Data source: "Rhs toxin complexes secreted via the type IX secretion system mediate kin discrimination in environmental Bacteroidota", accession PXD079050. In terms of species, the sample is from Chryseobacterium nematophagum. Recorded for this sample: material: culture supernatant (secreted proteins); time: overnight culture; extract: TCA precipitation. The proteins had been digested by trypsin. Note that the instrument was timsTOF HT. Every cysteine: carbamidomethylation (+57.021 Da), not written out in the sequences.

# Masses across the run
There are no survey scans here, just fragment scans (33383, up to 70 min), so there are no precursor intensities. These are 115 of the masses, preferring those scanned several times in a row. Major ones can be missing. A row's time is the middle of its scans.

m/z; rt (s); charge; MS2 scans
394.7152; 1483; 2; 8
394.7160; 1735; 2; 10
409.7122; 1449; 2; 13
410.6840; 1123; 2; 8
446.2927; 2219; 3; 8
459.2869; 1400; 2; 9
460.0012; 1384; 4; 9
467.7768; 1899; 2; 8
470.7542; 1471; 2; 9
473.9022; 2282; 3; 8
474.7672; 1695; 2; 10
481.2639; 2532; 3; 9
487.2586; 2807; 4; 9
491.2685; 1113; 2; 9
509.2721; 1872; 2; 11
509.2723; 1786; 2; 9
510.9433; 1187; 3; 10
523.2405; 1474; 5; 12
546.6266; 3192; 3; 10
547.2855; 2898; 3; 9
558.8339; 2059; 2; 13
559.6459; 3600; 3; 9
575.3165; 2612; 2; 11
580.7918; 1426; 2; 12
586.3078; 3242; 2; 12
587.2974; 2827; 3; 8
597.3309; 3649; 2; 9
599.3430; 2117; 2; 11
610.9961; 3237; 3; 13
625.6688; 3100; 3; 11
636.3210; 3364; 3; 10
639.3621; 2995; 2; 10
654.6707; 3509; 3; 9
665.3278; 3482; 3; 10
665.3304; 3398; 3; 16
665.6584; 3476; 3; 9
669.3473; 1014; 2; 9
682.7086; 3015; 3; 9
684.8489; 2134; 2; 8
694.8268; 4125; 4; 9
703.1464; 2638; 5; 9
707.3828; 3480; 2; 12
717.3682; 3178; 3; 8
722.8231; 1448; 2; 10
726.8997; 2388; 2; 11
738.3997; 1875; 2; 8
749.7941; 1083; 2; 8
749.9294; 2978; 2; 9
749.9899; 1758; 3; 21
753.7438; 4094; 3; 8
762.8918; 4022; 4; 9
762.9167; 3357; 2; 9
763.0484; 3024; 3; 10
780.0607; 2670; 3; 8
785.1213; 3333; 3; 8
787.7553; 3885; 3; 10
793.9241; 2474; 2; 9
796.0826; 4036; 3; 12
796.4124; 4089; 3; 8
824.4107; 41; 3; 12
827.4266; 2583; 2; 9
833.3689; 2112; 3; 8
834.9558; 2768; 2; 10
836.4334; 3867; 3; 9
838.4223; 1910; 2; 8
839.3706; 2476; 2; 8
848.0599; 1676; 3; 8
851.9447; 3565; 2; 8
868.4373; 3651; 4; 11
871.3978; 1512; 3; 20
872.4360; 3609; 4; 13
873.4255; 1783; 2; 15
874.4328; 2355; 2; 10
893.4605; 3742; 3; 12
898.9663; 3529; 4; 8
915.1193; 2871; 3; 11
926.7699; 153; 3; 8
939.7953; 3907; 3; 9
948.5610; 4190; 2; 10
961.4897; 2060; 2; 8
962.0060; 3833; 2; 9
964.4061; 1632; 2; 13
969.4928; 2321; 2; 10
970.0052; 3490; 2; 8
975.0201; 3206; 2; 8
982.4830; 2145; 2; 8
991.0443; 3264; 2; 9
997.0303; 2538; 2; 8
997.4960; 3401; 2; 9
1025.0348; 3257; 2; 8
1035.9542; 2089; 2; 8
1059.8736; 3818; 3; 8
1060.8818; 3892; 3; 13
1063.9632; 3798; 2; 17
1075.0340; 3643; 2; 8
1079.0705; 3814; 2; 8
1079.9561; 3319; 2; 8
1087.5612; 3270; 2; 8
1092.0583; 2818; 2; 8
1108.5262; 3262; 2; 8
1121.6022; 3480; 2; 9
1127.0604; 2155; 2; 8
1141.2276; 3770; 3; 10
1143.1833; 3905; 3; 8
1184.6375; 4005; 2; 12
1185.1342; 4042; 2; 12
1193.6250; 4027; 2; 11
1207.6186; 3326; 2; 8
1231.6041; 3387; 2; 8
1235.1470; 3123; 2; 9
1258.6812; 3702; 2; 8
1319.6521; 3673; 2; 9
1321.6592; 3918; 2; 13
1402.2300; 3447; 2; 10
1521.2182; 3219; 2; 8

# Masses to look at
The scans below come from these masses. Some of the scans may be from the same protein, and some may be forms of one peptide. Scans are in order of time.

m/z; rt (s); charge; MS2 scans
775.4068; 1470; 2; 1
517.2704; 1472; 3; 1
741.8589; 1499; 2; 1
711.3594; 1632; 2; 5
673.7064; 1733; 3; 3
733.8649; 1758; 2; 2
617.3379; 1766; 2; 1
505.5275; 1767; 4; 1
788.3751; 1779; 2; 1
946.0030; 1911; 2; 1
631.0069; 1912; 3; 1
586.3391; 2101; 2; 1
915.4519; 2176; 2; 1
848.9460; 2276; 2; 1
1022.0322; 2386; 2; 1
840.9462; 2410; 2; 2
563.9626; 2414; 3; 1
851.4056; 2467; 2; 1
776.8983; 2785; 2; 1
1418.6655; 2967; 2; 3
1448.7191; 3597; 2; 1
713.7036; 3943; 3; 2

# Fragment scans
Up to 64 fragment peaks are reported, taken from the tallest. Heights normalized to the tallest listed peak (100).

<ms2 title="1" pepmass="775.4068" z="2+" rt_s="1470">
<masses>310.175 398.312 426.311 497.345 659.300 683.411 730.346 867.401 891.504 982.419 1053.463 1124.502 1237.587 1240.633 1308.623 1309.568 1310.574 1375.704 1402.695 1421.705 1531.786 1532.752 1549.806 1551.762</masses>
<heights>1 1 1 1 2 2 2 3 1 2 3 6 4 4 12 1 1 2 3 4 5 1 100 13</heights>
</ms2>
Fragment annotation: 310.18 -> y2 | 659.30 -> y5 | 730.35 -> y6 | 867.40 -> y7 | 982.42 -> y8 | 1053.46 -> y9 | 1124.50 -> y10 | 1237.59 -> y11 | 1308.62 -> y12 | 1421.71 -> y13 | 426.31 -> b4 | 497.35 -> b5 | 683.41 -> b7 | 891.50 -> b9 | 1240.63 -> b12 | 398.31 -> a4 | 1549.81 -> parent
Proposed sequence: KIAIAADHAGYEYK (prob. 99%)
From: Ribose 5-phosphate isomerase B (rpiB, A0A3M7LGT3)

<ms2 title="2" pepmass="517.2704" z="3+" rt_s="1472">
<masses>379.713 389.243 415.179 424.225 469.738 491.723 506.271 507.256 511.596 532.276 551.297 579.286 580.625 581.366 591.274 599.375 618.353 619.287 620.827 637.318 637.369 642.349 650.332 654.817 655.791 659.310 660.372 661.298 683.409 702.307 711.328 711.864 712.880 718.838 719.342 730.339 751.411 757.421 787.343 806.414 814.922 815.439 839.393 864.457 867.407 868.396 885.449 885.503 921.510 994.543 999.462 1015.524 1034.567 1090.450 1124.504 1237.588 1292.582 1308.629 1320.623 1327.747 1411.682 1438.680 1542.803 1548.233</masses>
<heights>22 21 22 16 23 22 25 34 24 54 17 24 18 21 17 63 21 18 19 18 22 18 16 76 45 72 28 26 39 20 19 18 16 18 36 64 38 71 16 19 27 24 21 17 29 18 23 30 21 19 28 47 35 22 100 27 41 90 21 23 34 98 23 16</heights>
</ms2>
The same neutral mass as scan 1, at another charge and at about the same time. Shared peaks include scan 1's b7, y5, y6, y7, y10, y11 and y12.
Fragment annotation: 659.31 -> y5 | 730.34 -> y6 | 867.41 -> y7 | 491.72 -> y8^2 | 1124.50 -> y10 | 1237.59 -> y11 | 619.29 -> y11^2 | 1308.63 -> y12 | 654.82 -> y12^2 | 683.41 -> b7 | 620.83 -> b12^2 | 511.60 -> parent-NH3^3
Proposed sequence: KIAIAADHAGYEYK (prob. 99%)
From: Ribose 5-phosphate isomerase B (rpiB, A0A3M7LGT3)
Likely interfering peptide: HSVISLNHYEKPKDELR (4+, m/z 517.03): 532.28 -> y4 | 637.37 -> b6 | 660.37 -> y5 | 751.41 -> b7 | 757.42 -> y6

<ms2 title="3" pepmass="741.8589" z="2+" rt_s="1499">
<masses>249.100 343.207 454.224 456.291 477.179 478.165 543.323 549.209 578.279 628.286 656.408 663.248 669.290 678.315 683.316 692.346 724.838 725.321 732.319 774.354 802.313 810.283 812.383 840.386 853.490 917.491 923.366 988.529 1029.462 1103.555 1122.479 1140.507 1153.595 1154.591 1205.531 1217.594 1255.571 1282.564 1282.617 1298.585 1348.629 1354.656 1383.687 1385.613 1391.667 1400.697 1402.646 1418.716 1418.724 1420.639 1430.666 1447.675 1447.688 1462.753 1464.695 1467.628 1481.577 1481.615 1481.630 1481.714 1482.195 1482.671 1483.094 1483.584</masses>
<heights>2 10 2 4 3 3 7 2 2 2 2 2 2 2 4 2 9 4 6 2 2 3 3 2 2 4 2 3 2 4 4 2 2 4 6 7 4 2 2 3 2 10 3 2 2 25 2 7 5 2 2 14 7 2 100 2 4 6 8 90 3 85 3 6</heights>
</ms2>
Fragment annotation: 343.21 -> y3 | 456.29 -> y4 | 543.32 -> y5 | 656.41 -> y6 | 917.49 -> y8 | 988.53 -> y9 | 1103.56 -> y10 | 1217.59 -> y11 | 1354.66 -> y12 | 1140.51 -> b10 | 853.49 -> y8-CH4SO | 1153.60 -> y11-CH4SO | 249.10 -> b2-NH3 | 477.18 -> b4-H2O | 478.17 -> b4-NH3 | 549.21 -> b5-NH3 | 663.25 -> b6-NH3 | 810.28 -> b7-NH3 | 923.37 -> b8-NH3 | 1122.48 -> b10-H2O
Proposed sequence: QHNDANM[Oxidation]ISIPAR (prob. 90%)
From: Ribose 5-phosphate isomerase B (rpiB, A0A3M7LGT3)

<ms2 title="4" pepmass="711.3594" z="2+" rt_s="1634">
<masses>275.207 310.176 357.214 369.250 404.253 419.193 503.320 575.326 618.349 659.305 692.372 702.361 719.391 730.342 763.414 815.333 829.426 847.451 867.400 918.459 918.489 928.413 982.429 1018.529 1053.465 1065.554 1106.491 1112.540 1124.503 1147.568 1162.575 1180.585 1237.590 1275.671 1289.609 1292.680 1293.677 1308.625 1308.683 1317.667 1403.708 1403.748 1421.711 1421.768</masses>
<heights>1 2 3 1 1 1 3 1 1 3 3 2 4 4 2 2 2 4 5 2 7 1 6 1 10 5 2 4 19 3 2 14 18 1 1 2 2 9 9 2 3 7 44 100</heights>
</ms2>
Relative to scan 2, the neutral mass is about 128.09 Da lighter. Shared peaks include scan 2's y5, y6, y7, y10, y11 and y12.
Fragment annotation: 310.18 -> y2 | 659.31 -> y5 | 730.34 -> y6 | 867.40 -> y7 | 982.43 -> y8 | 1053.47 -> y9 | 1124.50 -> y10 | 1237.59 -> y11 | 1308.63 -> y12 | 369.25 -> b4 | 692.37 -> b7 | 763.41 -> b8 | 1112.54 -> b11 | 1106.49 -> y10-H2O | 1421.71 -> parent
Proposed sequence: IAIAADHAGYEYK (prob. 99%)
From: Ribose 5-phosphate isomerase B (rpiB, A0A3M7LGT3)

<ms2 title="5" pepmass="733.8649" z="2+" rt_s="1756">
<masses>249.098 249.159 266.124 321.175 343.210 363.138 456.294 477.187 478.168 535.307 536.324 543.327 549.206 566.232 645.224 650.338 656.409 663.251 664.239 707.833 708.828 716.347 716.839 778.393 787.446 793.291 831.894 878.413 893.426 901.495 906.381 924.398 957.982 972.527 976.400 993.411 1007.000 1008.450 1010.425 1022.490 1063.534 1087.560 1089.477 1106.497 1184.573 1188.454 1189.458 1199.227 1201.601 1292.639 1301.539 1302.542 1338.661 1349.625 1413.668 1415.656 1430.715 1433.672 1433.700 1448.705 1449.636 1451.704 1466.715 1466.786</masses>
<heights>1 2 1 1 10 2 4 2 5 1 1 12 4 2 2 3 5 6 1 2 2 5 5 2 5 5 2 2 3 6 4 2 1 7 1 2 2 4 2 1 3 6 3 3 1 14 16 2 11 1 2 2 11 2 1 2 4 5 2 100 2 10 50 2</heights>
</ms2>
Against scan 3, the neutral mass is about 15.99 Da lighter. The peaks in common include that scan's y3, y4, y5 and y6. Moved by the same mass: scan 3's y8 to 901.50, y9 to 972.53, y10 to 1087.56, y11 to 1201.60, y12 to 1338.66.
Fragment annotation: 343.21 -> y3 | 456.29 -> y4 | 543.33 -> y5 | 656.41 -> y6 | 787.45 -> y7 | 901.50 -> y8 | 972.53 -> y9 | 1087.56 -> y10 | 1201.60 -> y11 | 1338.66 -> y12 | 266.12 -> b2 | 566.23 -> b5 | 924.40 -> b8 | 1184.57 -> y11-NH3 | 249.10 -> b2-NH3 | 363.14 -> b3-NH3 | 477.19 -> b4-H2O | 478.17 -> b4-NH3 | 549.21 -> b5-NH3 | 663.25 -> b6-NH3 | 906.38 -> b8-H2O | 993.41 -> b9-H2O | 1106.50 -> b10-H2O | 1466.72 -> parent
Proposed sequence: QHNDANMISIPAR (prob. 99%)
From: Ribose 5-phosphate isomerase B (rpiB, A0A3M7LGT3)

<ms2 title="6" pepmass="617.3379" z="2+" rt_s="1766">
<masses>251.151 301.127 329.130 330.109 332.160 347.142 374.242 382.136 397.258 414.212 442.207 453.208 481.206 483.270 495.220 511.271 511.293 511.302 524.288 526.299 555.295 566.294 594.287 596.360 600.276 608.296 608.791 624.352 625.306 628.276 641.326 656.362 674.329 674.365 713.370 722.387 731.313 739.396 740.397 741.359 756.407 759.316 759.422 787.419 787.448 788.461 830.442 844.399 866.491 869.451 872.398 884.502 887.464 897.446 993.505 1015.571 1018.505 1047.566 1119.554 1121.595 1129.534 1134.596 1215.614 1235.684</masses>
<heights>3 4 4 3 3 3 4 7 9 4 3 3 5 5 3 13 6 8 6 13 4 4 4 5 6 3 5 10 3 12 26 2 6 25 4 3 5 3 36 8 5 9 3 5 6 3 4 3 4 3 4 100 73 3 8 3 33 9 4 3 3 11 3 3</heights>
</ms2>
Fragment annotation: 374.24 -> y3 | 511.30 -> y4 | 674.37 -> y5 | 787.45 -> y6 | 884.50 -> y7 | 1047.57 -> y8 | 524.29 -> y8^2 | 1134.60 -> y9 | 332.16 -> b3-H2O | 511.27 -> internal PIYH | 624.35 -> internal PIYHI
Proposed sequence: VSYPIYHINK (prob. 99%)
From: Phosphoenolpyruvate carboxykinase (ATP) (pckA, A0A3M7LHN1)

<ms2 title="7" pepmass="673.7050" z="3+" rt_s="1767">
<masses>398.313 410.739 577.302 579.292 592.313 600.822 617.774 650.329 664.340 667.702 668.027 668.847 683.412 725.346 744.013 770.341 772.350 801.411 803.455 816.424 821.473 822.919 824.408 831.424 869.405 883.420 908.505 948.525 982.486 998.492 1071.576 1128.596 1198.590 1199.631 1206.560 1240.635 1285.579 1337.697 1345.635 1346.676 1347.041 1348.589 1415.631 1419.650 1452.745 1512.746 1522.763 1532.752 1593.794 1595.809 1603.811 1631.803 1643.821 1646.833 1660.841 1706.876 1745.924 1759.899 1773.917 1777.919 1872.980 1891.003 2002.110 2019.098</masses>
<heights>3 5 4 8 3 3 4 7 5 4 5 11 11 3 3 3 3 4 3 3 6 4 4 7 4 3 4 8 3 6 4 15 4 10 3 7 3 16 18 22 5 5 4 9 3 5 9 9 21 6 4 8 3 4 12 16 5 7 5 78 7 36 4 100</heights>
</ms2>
Compared with scan 1, this peptide measures about 469.29 Da heavier. The peaks in common include scan 1's b7 and b12. Moved by the same mass: scan 1's y5 to 1128.60 (y9 here), y6 to 1199.63 (y10 here), y9 to 1522.76 (y13 here), y10 to 1593.79 (y14 here), y11 to 1706.88 (y15 here).
Fragment annotation: 908.51 -> y7 | 1071.58 -> y8 | 1128.60 -> y9 | 1199.63 -> y10 | 668.85 -> y11^2 | 1522.76 -> y13 | 1593.79 -> y14 | 1706.88 -> y15 | 1777.92 -> y16 | 1891.00 -> y17 | 683.41 -> b7 | 410.74 -> b8^2 | 948.53 -> b10 | 1240.64 -> b12 | 1660.84 -> b15 | 1773.92 -> b16 | 1872.98 -> b17 | 1759.90 -> y16-H2O | 803.46 -> b8-NH3 | 1643.82 -> b15-NH3 | 1745.92 -> a16 | 667.70 -> parent-H2O^3 | 668.03 -> parent-NH3^3 | 2019.10 -> parent
Proposed sequence: KIAIAADHAGYEYKEIVK (prob. 99%)
From: Ribose 5-phosphate isomerase B (rpiB, A0A3M7LGT3)

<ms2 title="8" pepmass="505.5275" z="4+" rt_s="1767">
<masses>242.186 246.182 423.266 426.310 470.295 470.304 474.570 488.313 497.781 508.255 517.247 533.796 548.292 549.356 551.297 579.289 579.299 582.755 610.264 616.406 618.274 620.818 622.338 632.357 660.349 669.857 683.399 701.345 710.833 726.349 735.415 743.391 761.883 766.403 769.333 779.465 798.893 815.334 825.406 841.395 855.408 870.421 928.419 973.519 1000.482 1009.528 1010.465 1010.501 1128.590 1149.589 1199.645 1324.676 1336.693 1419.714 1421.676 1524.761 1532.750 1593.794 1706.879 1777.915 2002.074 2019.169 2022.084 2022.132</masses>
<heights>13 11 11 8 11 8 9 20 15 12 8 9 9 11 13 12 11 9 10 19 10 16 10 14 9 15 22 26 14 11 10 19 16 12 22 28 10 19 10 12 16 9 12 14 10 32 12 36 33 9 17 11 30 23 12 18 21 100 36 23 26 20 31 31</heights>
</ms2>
The same neutral mass as scan 7, at another charge and at about the same time. Recurring here: scan 7's b7, y9, y10, y14, y15 and y16.
Fragment annotation: 246.18 -> y2 | 488.31 -> y4 | 616.41 -> y5 | 779.47 -> y6 | 1128.59 -> y9 | 1199.65 -> y10 | 1336.69 -> y11 | 726.35 -> y12^2 | 761.88 -> y13^2 | 508.26 -> y13^3 | 1593.79 -> y14 | 1706.88 -> y15 | 1777.92 -> y16 | 242.19 -> b2 | 426.31 -> b4 | 683.40 -> b7 | 620.82 -> b12^2 | 766.40 -> b14^2 | 470.30 -> y4-H2O
Proposed sequence: KIAIAADHAGYEYKEIVK (prob. 99%)
From: Ribose 5-phosphate isomerase B (rpiB, A0A3M7LGT3)

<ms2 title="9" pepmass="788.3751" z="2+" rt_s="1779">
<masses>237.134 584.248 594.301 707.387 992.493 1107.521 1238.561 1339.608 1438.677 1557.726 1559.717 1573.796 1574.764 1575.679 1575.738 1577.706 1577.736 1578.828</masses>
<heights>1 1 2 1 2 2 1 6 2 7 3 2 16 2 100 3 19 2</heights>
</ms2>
Fragment annotation: 594.30 -> y6 | 707.39 -> y7 | 992.49 -> y10 | 1107.52 -> y11 | 1238.56 -> y12 | 1339.61 -> y13 | 1438.68 -> y14 | 237.13 -> b2 | 584.25 -> b5 | 1575.74 -> parent
Proposed sequence: HVTMDGNNLGFTGGR (prob. 90%)
From: Uncharacterized protein (D1632_12220, A0A3M7L6N7)

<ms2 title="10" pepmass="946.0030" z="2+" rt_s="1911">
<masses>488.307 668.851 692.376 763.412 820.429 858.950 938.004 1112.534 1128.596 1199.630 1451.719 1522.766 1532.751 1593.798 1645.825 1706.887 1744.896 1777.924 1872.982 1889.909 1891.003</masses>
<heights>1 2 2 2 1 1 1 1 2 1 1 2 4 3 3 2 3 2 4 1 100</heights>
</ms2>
Relative to scan 8, the neutral mass is about 128.09 Da lighter. Shared peaks include scan 8's y4, y9, y10, y14, y15 and y16.
Fragment annotation: 488.31 -> y4 | 1128.60 -> y9 | 1199.63 -> y10 | 668.85 -> y11^2 | 1451.72 -> y12 | 1522.77 -> y13 | 1593.80 -> y14 | 1706.89 -> y15 | 1777.92 -> y16 | 692.38 -> b7 | 763.41 -> b8 | 820.43 -> b9 | 1112.53 -> b11 | 1532.75 -> b14 | 1645.83 -> b15 | 1744.90 -> b16 | 1891.00 -> parent
Proposed sequence: IAIAADHAGYEYKEIVK (prob. 99%)
From: Ribose 5-phosphate isomerase B (rpiB, A0A3M7LGT3)

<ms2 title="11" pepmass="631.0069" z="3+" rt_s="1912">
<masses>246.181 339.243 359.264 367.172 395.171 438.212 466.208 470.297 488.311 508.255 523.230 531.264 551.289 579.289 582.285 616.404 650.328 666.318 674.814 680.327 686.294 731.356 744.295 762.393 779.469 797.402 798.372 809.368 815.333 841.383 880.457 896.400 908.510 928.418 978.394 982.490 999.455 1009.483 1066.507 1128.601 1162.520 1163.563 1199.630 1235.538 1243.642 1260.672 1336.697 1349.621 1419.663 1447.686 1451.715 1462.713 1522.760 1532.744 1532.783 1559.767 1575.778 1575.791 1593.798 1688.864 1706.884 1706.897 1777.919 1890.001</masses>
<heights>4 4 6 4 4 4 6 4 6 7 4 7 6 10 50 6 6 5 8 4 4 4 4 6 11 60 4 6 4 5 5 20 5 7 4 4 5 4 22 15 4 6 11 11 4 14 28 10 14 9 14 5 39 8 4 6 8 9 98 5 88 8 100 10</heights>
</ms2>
Same neutral mass as scan 10, in a different charge state and at about the same time. Shared peaks include scan 10's y4, y9, y10, y12, y13, y14, y15 and y16.
Fragment annotation: 246.18 -> y2 | 359.26 -> y3 | 488.31 -> y4 | 616.40 -> y5 | 779.47 -> y6 | 908.51 -> y7 | 1128.60 -> y9 | 1199.63 -> y10 | 1336.70 -> y11 | 1451.72 -> y12 | 1522.76 -> y13 | 1593.80 -> y14 | 797.40 -> y14^2 | 1706.88 -> y15 | 1777.92 -> y16 | 1532.74 -> b14 | 470.30 -> y4-H2O | 1575.78 -> y14-H2O | 1688.86 -> y15-H2O | 880.46 -> y16-H2O^2 | 395.17 -> internal AADH
Proposed sequence: IAIAADHAGYEYKEIVK (prob. 99%)
From: Ribose 5-phosphate isomerase B (rpiB, A0A3M7LGT3)
Likely interfering peptide: VPGISEEEFQK (2+, m/z 631.82): 680.33 -> y5 | 809.37 -> y6 | 896.40 -> y7 | 1009.48 -> y8 | 1066.51 -> y9 | 1163.56 -> y10

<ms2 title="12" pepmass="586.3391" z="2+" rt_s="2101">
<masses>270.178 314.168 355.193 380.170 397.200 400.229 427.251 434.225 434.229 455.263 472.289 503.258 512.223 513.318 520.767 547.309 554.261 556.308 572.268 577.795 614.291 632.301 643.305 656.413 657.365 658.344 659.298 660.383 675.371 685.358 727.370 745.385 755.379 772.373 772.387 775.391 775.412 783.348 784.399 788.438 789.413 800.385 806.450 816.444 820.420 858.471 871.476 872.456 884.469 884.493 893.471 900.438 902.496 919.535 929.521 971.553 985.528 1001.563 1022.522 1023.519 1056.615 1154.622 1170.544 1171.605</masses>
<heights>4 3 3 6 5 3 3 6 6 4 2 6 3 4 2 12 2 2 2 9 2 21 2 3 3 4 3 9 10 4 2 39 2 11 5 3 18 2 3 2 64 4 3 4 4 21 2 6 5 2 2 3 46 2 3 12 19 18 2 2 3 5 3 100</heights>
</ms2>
Fragment annotation: 434.23 -> y4 | 547.31 -> y5 | 675.37 -> y6 | 789.41 -> y7 | 902.50 -> y8 | 1001.56 -> y9 | 270.18 -> b3 | 658.34 -> y6-NH3 | 772.39 -> y7-NH3 | 884.49 -> y8-H2O | 455.26 -> internal VINQ
Proposed sequence: GLVINQLSEAK (prob. 99%)
From: Phosphoenolpyruvate carboxykinase (ATP) (pckA, A0A3M7LHN1)

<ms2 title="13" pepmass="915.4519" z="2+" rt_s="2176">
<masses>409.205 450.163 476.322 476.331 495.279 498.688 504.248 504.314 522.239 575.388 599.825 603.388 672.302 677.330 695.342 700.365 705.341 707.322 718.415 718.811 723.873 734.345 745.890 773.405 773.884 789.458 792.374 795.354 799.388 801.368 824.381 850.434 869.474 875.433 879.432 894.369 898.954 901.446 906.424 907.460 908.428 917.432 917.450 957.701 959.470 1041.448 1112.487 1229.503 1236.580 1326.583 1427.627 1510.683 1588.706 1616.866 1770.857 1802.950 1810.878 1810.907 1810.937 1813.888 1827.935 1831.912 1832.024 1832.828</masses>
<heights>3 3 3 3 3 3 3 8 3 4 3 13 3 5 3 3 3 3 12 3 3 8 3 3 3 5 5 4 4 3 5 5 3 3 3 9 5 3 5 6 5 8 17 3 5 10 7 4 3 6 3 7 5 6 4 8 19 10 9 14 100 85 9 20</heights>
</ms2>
Fragment annotation: 677.33 -> y6 | 734.35 -> y7 | 894.37 -> y8 | 1041.45 -> y9 | 1112.49 -> y10 | 1326.58 -> y12 | 1588.71 -> y14 | 504.31 -> b4 | 603.39 -> b5 | 718.42 -> b6 | 789.46 -> b7 | 476.32 -> a4
Proposed sequence: KIYVVDAFCGTNADTR (prob. 98%)
From: Phosphoenolpyruvate carboxykinase (ATP) (pckA, A0A3M7LHN1)

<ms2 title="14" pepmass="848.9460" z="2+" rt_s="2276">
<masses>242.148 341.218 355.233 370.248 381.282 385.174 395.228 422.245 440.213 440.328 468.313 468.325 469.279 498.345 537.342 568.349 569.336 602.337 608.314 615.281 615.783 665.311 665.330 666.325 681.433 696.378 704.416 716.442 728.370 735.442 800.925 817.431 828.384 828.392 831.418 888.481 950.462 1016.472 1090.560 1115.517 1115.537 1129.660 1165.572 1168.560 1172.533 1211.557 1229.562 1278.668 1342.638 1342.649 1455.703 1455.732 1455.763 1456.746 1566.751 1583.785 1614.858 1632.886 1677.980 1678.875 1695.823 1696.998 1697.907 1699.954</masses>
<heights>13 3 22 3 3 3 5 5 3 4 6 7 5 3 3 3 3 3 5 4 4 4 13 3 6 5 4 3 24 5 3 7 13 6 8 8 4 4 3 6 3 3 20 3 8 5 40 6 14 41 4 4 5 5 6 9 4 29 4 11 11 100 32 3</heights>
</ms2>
Fragment annotation: 422.25 -> y3 | 608.31 -> y5 | 665.33 -> y6 | 828.39 -> y7 | 1115.52 -> y9 | 1172.53 -> y10 | 1229.56 -> y11 | 615.28 -> y11^2 | 1342.65 -> y12 | 1455.73 -> y13 | 728.37 -> y13^2 | 1583.79 -> y14 | 242.15 -> b2 | 355.23 -> b3 | 468.31 -> b4 | 1211.56 -> y11-H2O | 1566.75 -> y14-NH3 | 341.22 -> internal IIGG | 615.78 -> y11^2 isotope | 1456.75 -> y13 isotope
Proposed sequence: LQIIGGTWYGGEM[Oxidation]KK (prob. 99%)
From: Phosphoenolpyruvate carboxykinase (ATP) (pckA, A0A3M7LHN1)

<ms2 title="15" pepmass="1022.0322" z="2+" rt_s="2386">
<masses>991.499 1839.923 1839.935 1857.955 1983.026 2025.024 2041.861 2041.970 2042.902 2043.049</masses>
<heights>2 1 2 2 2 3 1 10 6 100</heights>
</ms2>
Fragment annotation: 1839.92 -> b15 | 2043.05 -> parent
Proposed sequence: YIVKDDVTKDTIFWDGK (prob. 60%)
From: Phosphoenolpyruvate carboxykinase (ATP) (pckA, A0A3M7LHN1), if the peptide is right

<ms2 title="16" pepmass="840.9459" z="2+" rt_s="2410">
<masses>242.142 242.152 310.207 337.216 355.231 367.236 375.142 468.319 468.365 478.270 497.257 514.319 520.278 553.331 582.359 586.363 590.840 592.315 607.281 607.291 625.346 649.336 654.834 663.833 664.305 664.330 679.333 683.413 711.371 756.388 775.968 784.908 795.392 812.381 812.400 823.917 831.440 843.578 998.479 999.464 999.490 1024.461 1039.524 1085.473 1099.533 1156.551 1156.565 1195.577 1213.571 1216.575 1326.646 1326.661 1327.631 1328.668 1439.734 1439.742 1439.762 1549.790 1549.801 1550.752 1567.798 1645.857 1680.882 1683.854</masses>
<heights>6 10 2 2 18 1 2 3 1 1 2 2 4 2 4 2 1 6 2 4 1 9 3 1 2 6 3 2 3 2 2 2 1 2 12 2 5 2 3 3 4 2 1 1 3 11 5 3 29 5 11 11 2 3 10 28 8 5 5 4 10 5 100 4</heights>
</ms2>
Against scan 14, the neutral mass is about 16.00 Da lighter. The peaks in common include scan 14's b2, b3 and b4. Shifted by that mass: scan 14's y5 to 592.32, y6 to 649.34, y7 to 812.40, y9 to 1099.53, y10 to 1156.55.
Fragment annotation: 592.32 -> y5 | 649.34 -> y6 | 812.40 -> y7 | 998.48 -> y8 | 1099.53 -> y9 | 1156.55 -> y10 | 1213.57 -> y11 | 607.29 -> y11^2 | 1326.65 -> y12 | 663.83 -> y12^2 | 1439.73 -> y13 | 1567.80 -> y14 | 242.15 -> b2 | 355.23 -> b3 | 468.32 -> b4 | 582.36 -> b6 | 683.41 -> b7 | 654.83 -> y12-H2O^2 | 711.37 -> y13-H2O^2 | 1549.79 -> y14-H2O | 1550.75 -> y14-NH3 | 1680.88 -> parent | 999.49 -> y8 isotope
Proposed sequence: LQIIGGTWYGGEMKK (prob. 99%)
From: Phosphoenolpyruvate carboxykinase (ATP) (pckA, A0A3M7LHN1)

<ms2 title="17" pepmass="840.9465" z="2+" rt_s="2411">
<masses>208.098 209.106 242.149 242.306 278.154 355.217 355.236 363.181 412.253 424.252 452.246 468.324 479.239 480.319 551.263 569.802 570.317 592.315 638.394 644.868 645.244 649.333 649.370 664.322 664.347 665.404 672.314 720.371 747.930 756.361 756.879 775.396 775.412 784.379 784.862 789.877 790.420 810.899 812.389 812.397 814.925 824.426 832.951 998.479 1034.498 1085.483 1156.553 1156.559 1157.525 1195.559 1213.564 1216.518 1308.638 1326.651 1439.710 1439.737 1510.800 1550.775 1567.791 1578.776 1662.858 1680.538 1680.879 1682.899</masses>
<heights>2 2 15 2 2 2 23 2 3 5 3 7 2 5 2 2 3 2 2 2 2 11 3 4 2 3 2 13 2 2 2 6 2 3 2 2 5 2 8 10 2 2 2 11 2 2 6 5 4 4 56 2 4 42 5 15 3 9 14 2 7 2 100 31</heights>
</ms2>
Same precursor as scan 16 and at about the same time. Recurring here: that scan's y6, y7, y8, y10, y11, y12, y13 and y14.
Fragment annotation: 592.32 -> y5 | 649.33 -> y6 | 812.40 -> y7 | 998.48 -> y8 | 1156.55 -> y10 | 1213.56 -> y11 | 1326.65 -> y12 | 1439.74 -> y13 | 720.37 -> y13^2 | 1567.79 -> y14 | 242.15 -> b2 | 355.24 -> b3 | 468.32 -> b4 | 1195.56 -> y11-H2O | 1308.64 -> y12-H2O | 1550.78 -> y14-NH3 | 775.40 -> y14-H2O^2 | 665.40 -> b7-H2O | 1680.88 -> parent | 412.25 -> internal QIIG
Proposed sequence: LQIIGGTWYGGEMKK (prob. 99%)
From: Phosphoenolpyruvate carboxykinase (ATP) (pckA, A0A3M7LHN1)

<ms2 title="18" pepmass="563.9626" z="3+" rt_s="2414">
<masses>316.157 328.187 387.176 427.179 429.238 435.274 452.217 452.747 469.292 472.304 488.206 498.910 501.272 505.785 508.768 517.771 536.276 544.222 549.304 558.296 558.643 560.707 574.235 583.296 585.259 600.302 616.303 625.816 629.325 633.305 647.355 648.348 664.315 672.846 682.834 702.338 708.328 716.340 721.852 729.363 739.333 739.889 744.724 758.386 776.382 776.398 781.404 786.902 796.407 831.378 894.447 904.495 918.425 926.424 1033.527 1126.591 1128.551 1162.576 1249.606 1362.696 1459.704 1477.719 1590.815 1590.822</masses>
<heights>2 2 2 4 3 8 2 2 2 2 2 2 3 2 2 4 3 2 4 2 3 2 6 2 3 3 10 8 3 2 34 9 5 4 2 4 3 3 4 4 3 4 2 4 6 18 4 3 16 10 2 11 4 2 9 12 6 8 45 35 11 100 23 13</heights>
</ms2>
Fragment annotation: 435.27 -> y3 | 647.36 -> y5 | 776.40 -> y6 | 904.50 -> y7 | 452.75 -> y7^2 | 1033.53 -> y8 | 1162.58 -> y9 | 1249.61 -> y10 | 1362.70 -> y11 | 1477.72 -> y12 | 1590.82 -> y13 | 328.19 -> b3 | 758.39 -> b13^2 | 616.30 -> y10-H2O^2 | 672.85 -> y11-H2O^2 | 1459.70 -> y12-H2O | 786.90 -> y13-H2O^2 | 558.30 -> parent-NH3^3 | 429.24 -> internal IDLS
Proposed sequence: VIDLSEEKEPDIFR (prob. 99%)
From: Phosphoenolpyruvate carboxykinase (ATP) (pckA, A0A3M7LHN1)

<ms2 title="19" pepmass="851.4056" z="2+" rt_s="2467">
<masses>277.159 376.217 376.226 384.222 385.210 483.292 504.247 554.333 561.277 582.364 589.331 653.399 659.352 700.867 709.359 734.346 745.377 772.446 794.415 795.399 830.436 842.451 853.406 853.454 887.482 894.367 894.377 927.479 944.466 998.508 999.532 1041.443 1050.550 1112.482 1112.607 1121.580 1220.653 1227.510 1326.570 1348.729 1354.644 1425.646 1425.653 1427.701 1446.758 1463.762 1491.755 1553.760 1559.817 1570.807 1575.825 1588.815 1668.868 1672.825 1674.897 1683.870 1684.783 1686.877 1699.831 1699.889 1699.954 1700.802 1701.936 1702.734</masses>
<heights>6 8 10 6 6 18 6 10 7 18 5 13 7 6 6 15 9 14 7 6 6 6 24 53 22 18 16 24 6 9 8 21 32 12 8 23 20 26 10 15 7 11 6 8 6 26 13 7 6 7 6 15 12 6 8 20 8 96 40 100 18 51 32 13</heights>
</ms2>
Against scan 13, this peptide measures about 128.09 Da lighter. Recurring here: that scan's y7, y8, y9, y10 and y12. Shifted by that mass: that scan's b4 to 376.23 (b3 here).
Fragment annotation: 734.35 -> y7 | 894.38 -> y8 | 1041.44 -> y9 | 1112.48 -> y10 | 1227.51 -> y11 | 1326.57 -> y12 | 1425.65 -> y13 | 277.16 -> b2 | 376.23 -> b3
Proposed sequence: IYVVDAFCGTNADTR (prob. 90%)
From: Phosphoenolpyruvate carboxykinase (ATP) (pckA, A0A3M7LHN1)
Likely interfering peptide: VGVQVVAPDQSSLIYK (2+, m/z 851.97): 384.22 -> b4 | 483.29 -> b5 | 582.36 -> b6 | 653.40 -> b7 | 1050.55 -> y9 | 1121.58 -> y10 | 1220.65 -> y11

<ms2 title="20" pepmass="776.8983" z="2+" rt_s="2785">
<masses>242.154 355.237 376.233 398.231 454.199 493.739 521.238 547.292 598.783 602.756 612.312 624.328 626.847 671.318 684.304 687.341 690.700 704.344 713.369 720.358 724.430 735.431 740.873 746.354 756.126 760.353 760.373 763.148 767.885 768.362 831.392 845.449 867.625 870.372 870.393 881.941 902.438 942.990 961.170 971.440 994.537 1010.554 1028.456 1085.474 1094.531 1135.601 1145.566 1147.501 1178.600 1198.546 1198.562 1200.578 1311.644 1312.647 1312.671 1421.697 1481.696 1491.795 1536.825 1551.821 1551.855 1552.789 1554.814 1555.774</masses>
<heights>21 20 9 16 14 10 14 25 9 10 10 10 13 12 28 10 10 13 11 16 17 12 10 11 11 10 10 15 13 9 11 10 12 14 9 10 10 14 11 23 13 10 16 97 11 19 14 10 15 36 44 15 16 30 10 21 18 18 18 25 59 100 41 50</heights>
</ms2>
Against scan 16, this peptide measures about 128.10 Da lighter. Shared peaks include that scan's b2 and b3. Moved by the same mass: that scan's y6 to 521.24 (y5 here), y7 to 684.30 (y6 here), y8 to 870.37 (y7 here), y9 to 971.44 (y8 here), y10 to 1028.46 (y9 here).
Fragment annotation: 521.24 -> y5 | 684.30 -> y6 | 870.37 -> y7 | 971.44 -> y8 | 1028.46 -> y9 | 1085.47 -> y10 | 1198.56 -> y11 | 1311.64 -> y12 | 720.36 -> y13^2 | 242.15 -> b2 | 355.24 -> b3 | 1421.70 -> y13-H2O | 767.89 -> parent-H2O^2 | 1552.79 -> parent
Proposed sequence: LQIIGGTWYGGEMK (prob. 99%)
From: Phosphoenolpyruvate carboxykinase (ATP) (pckA, A0A3M7LHN1)

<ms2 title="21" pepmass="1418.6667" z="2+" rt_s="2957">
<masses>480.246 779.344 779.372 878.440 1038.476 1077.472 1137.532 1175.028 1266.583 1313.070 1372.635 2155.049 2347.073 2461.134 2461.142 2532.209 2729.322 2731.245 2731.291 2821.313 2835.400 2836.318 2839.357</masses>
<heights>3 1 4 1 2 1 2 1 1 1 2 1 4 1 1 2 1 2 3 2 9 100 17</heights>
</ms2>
Fragment annotation: 480.25 -> y4 | 779.37 -> y7 | 878.44 -> y8 | 1038.48 -> y9 | 1137.53 -> y10 | 1266.58 -> y11 | 2347.07 -> y20 | 2461.13 -> y21 | 2836.32 -> parent
Proposed sequence: VIYNPSYEELYQAEVCVGNQGFEK (prob. 90%)
From: Phosphoenolpyruvate carboxykinase (ATP) (pckA, A0A3M7LHN1)

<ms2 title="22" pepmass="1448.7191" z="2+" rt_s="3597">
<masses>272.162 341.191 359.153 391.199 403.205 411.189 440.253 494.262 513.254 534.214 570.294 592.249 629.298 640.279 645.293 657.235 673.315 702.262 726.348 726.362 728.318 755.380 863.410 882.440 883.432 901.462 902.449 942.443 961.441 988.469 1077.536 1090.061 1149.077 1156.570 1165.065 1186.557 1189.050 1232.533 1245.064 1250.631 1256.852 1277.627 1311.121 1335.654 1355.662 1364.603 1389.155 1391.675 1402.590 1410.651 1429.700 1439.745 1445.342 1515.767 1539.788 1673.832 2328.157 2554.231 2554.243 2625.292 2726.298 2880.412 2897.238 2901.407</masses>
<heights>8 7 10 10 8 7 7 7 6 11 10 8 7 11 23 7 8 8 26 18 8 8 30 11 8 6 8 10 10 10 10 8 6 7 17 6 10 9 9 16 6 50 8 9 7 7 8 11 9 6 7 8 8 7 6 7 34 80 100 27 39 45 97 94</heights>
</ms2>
Fragment annotation: 629.30 -> y5 | 726.35 -> y6 | 863.41 -> y7 | 1077.54 -> y9 | 2328.16 -> y21 | 2554.23 -> y23 | 1277.63 -> y23^2 | 2625.29 -> y24 | 2726.30 -> y25 | 272.16 -> b3 | 440.25 -> b5 | 1250.63 -> b24^2 | 882.44 -> b9-H2O | 411.19 -> internal PEPS | 645.29 -> internal PEPSFS
Proposed sequence: GITAPEPSFSPAFGEAFLTLHPTMYSK (prob. 90%)
From: Phosphoenolpyruvate carboxykinase (ATP) (pckA, A0A3M7LHN1)

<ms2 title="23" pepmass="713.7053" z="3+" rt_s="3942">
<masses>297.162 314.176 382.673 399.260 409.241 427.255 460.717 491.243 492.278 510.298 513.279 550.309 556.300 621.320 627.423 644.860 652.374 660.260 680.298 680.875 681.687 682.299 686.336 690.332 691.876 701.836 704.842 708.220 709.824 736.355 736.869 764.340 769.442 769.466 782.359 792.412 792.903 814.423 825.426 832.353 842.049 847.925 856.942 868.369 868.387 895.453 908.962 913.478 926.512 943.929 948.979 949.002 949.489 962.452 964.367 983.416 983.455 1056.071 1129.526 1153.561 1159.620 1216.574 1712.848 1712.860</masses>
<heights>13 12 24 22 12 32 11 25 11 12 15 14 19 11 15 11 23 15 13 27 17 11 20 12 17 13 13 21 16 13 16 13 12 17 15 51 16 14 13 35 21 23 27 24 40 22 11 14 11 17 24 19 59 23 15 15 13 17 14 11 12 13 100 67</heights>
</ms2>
Fragment annotation: 680.30 -> y6 | 868.39 -> y8 | 491.24 -> y9^2 | 686.34 -> y12^2 | 792.41 -> y14^2 | 1712.85 -> y15 | 856.94 -> y15^2 | 913.48 -> y16^2 | 948.98 -> y17^2 | 314.18 -> b3 | 427.26 -> b4 | 556.30 -> b5 | 764.34 -> y7-NH3 | 382.67 -> y7-NH3^2 | 847.93 -> y15-H2O^2 | 409.24 -> b4-H2O | 399.26 -> a4
Proposed sequence: EIAIEIVDKFLSTDFEGGR (prob. 90%)
From: Ribose 5-phosphate isomerase B (rpiB, A0A3M7LGT3)

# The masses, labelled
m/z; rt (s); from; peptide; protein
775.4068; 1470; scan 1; KIAIAADHAGYEYK; rpiB
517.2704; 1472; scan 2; KIAIAADHAGYEYK; rpiB
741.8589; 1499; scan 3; QHNDANM[Oxidation]ISIPAR; rpiB
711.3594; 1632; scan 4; IAIAADHAGYEYK; rpiB
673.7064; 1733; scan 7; KIAIAADHAGYEYKEIVK; rpiB
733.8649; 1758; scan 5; QHNDANMISIPAR; rpiB
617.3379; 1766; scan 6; VSYPIYHINK; pckA
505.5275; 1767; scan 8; KIAIAADHAGYEYKEIVK; rpiB
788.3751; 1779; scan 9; HVTMDGNNLGFTGGR; Uncharacterized protein (A0A3M7L6N7)
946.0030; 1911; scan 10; IAIAADHAGYEYKEIVK; rpiB
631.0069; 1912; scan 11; IAIAADHAGYEYKEIVK; rpiB
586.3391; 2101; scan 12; GLVINQLSEAK; pckA
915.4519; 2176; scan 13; KIYVVDAFCGTNADTR; pckA
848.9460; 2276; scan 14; LQIIGGTWYGGEM[Oxidation]KK; pckA
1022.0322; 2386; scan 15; YIVKDDVTKDTIFWDGK (uncertain); pckA, if the peptide is right
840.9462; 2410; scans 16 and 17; LQIIGGTWYGGEMKK; pckA
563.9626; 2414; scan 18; VIDLSEEKEPDIFR; pckA
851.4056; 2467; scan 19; IYVVDAFCGTNADTR; pckA
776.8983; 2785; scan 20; LQIIGGTWYGGEMK; pckA
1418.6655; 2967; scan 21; VIYNPSYEELYQAEVCVGNQGFEK; pckA
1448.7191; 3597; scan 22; GITAPEPSFSPAFGEAFLTLHPTMYSK; pckA
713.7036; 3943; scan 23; EIAIEIVDKFLSTDFEGGR; rpiB

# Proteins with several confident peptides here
- Scans 1, 2, 3, 4, 5, 7, 8, 10, 11 and 23: 6 peptides of Ribose 5-phosphate isomerase B (rpiB, A0A3M7LGT3). These scans cover residues 4-21, 98-110 and 115-133 of its 144 residues.
- Scans 6, 12, 13, 14, 16, 17, 18, 19, 20, 21 and 22: 9 peptides of Phosphoenolpyruvate carboxykinase (ATP) (pckA, A0A3M7LHN1). These scans cover residues 21-44, 100-126, 194-208, 284-297, 328-337 and 390-416 of its 539 residues. Scan 15 may belong here too.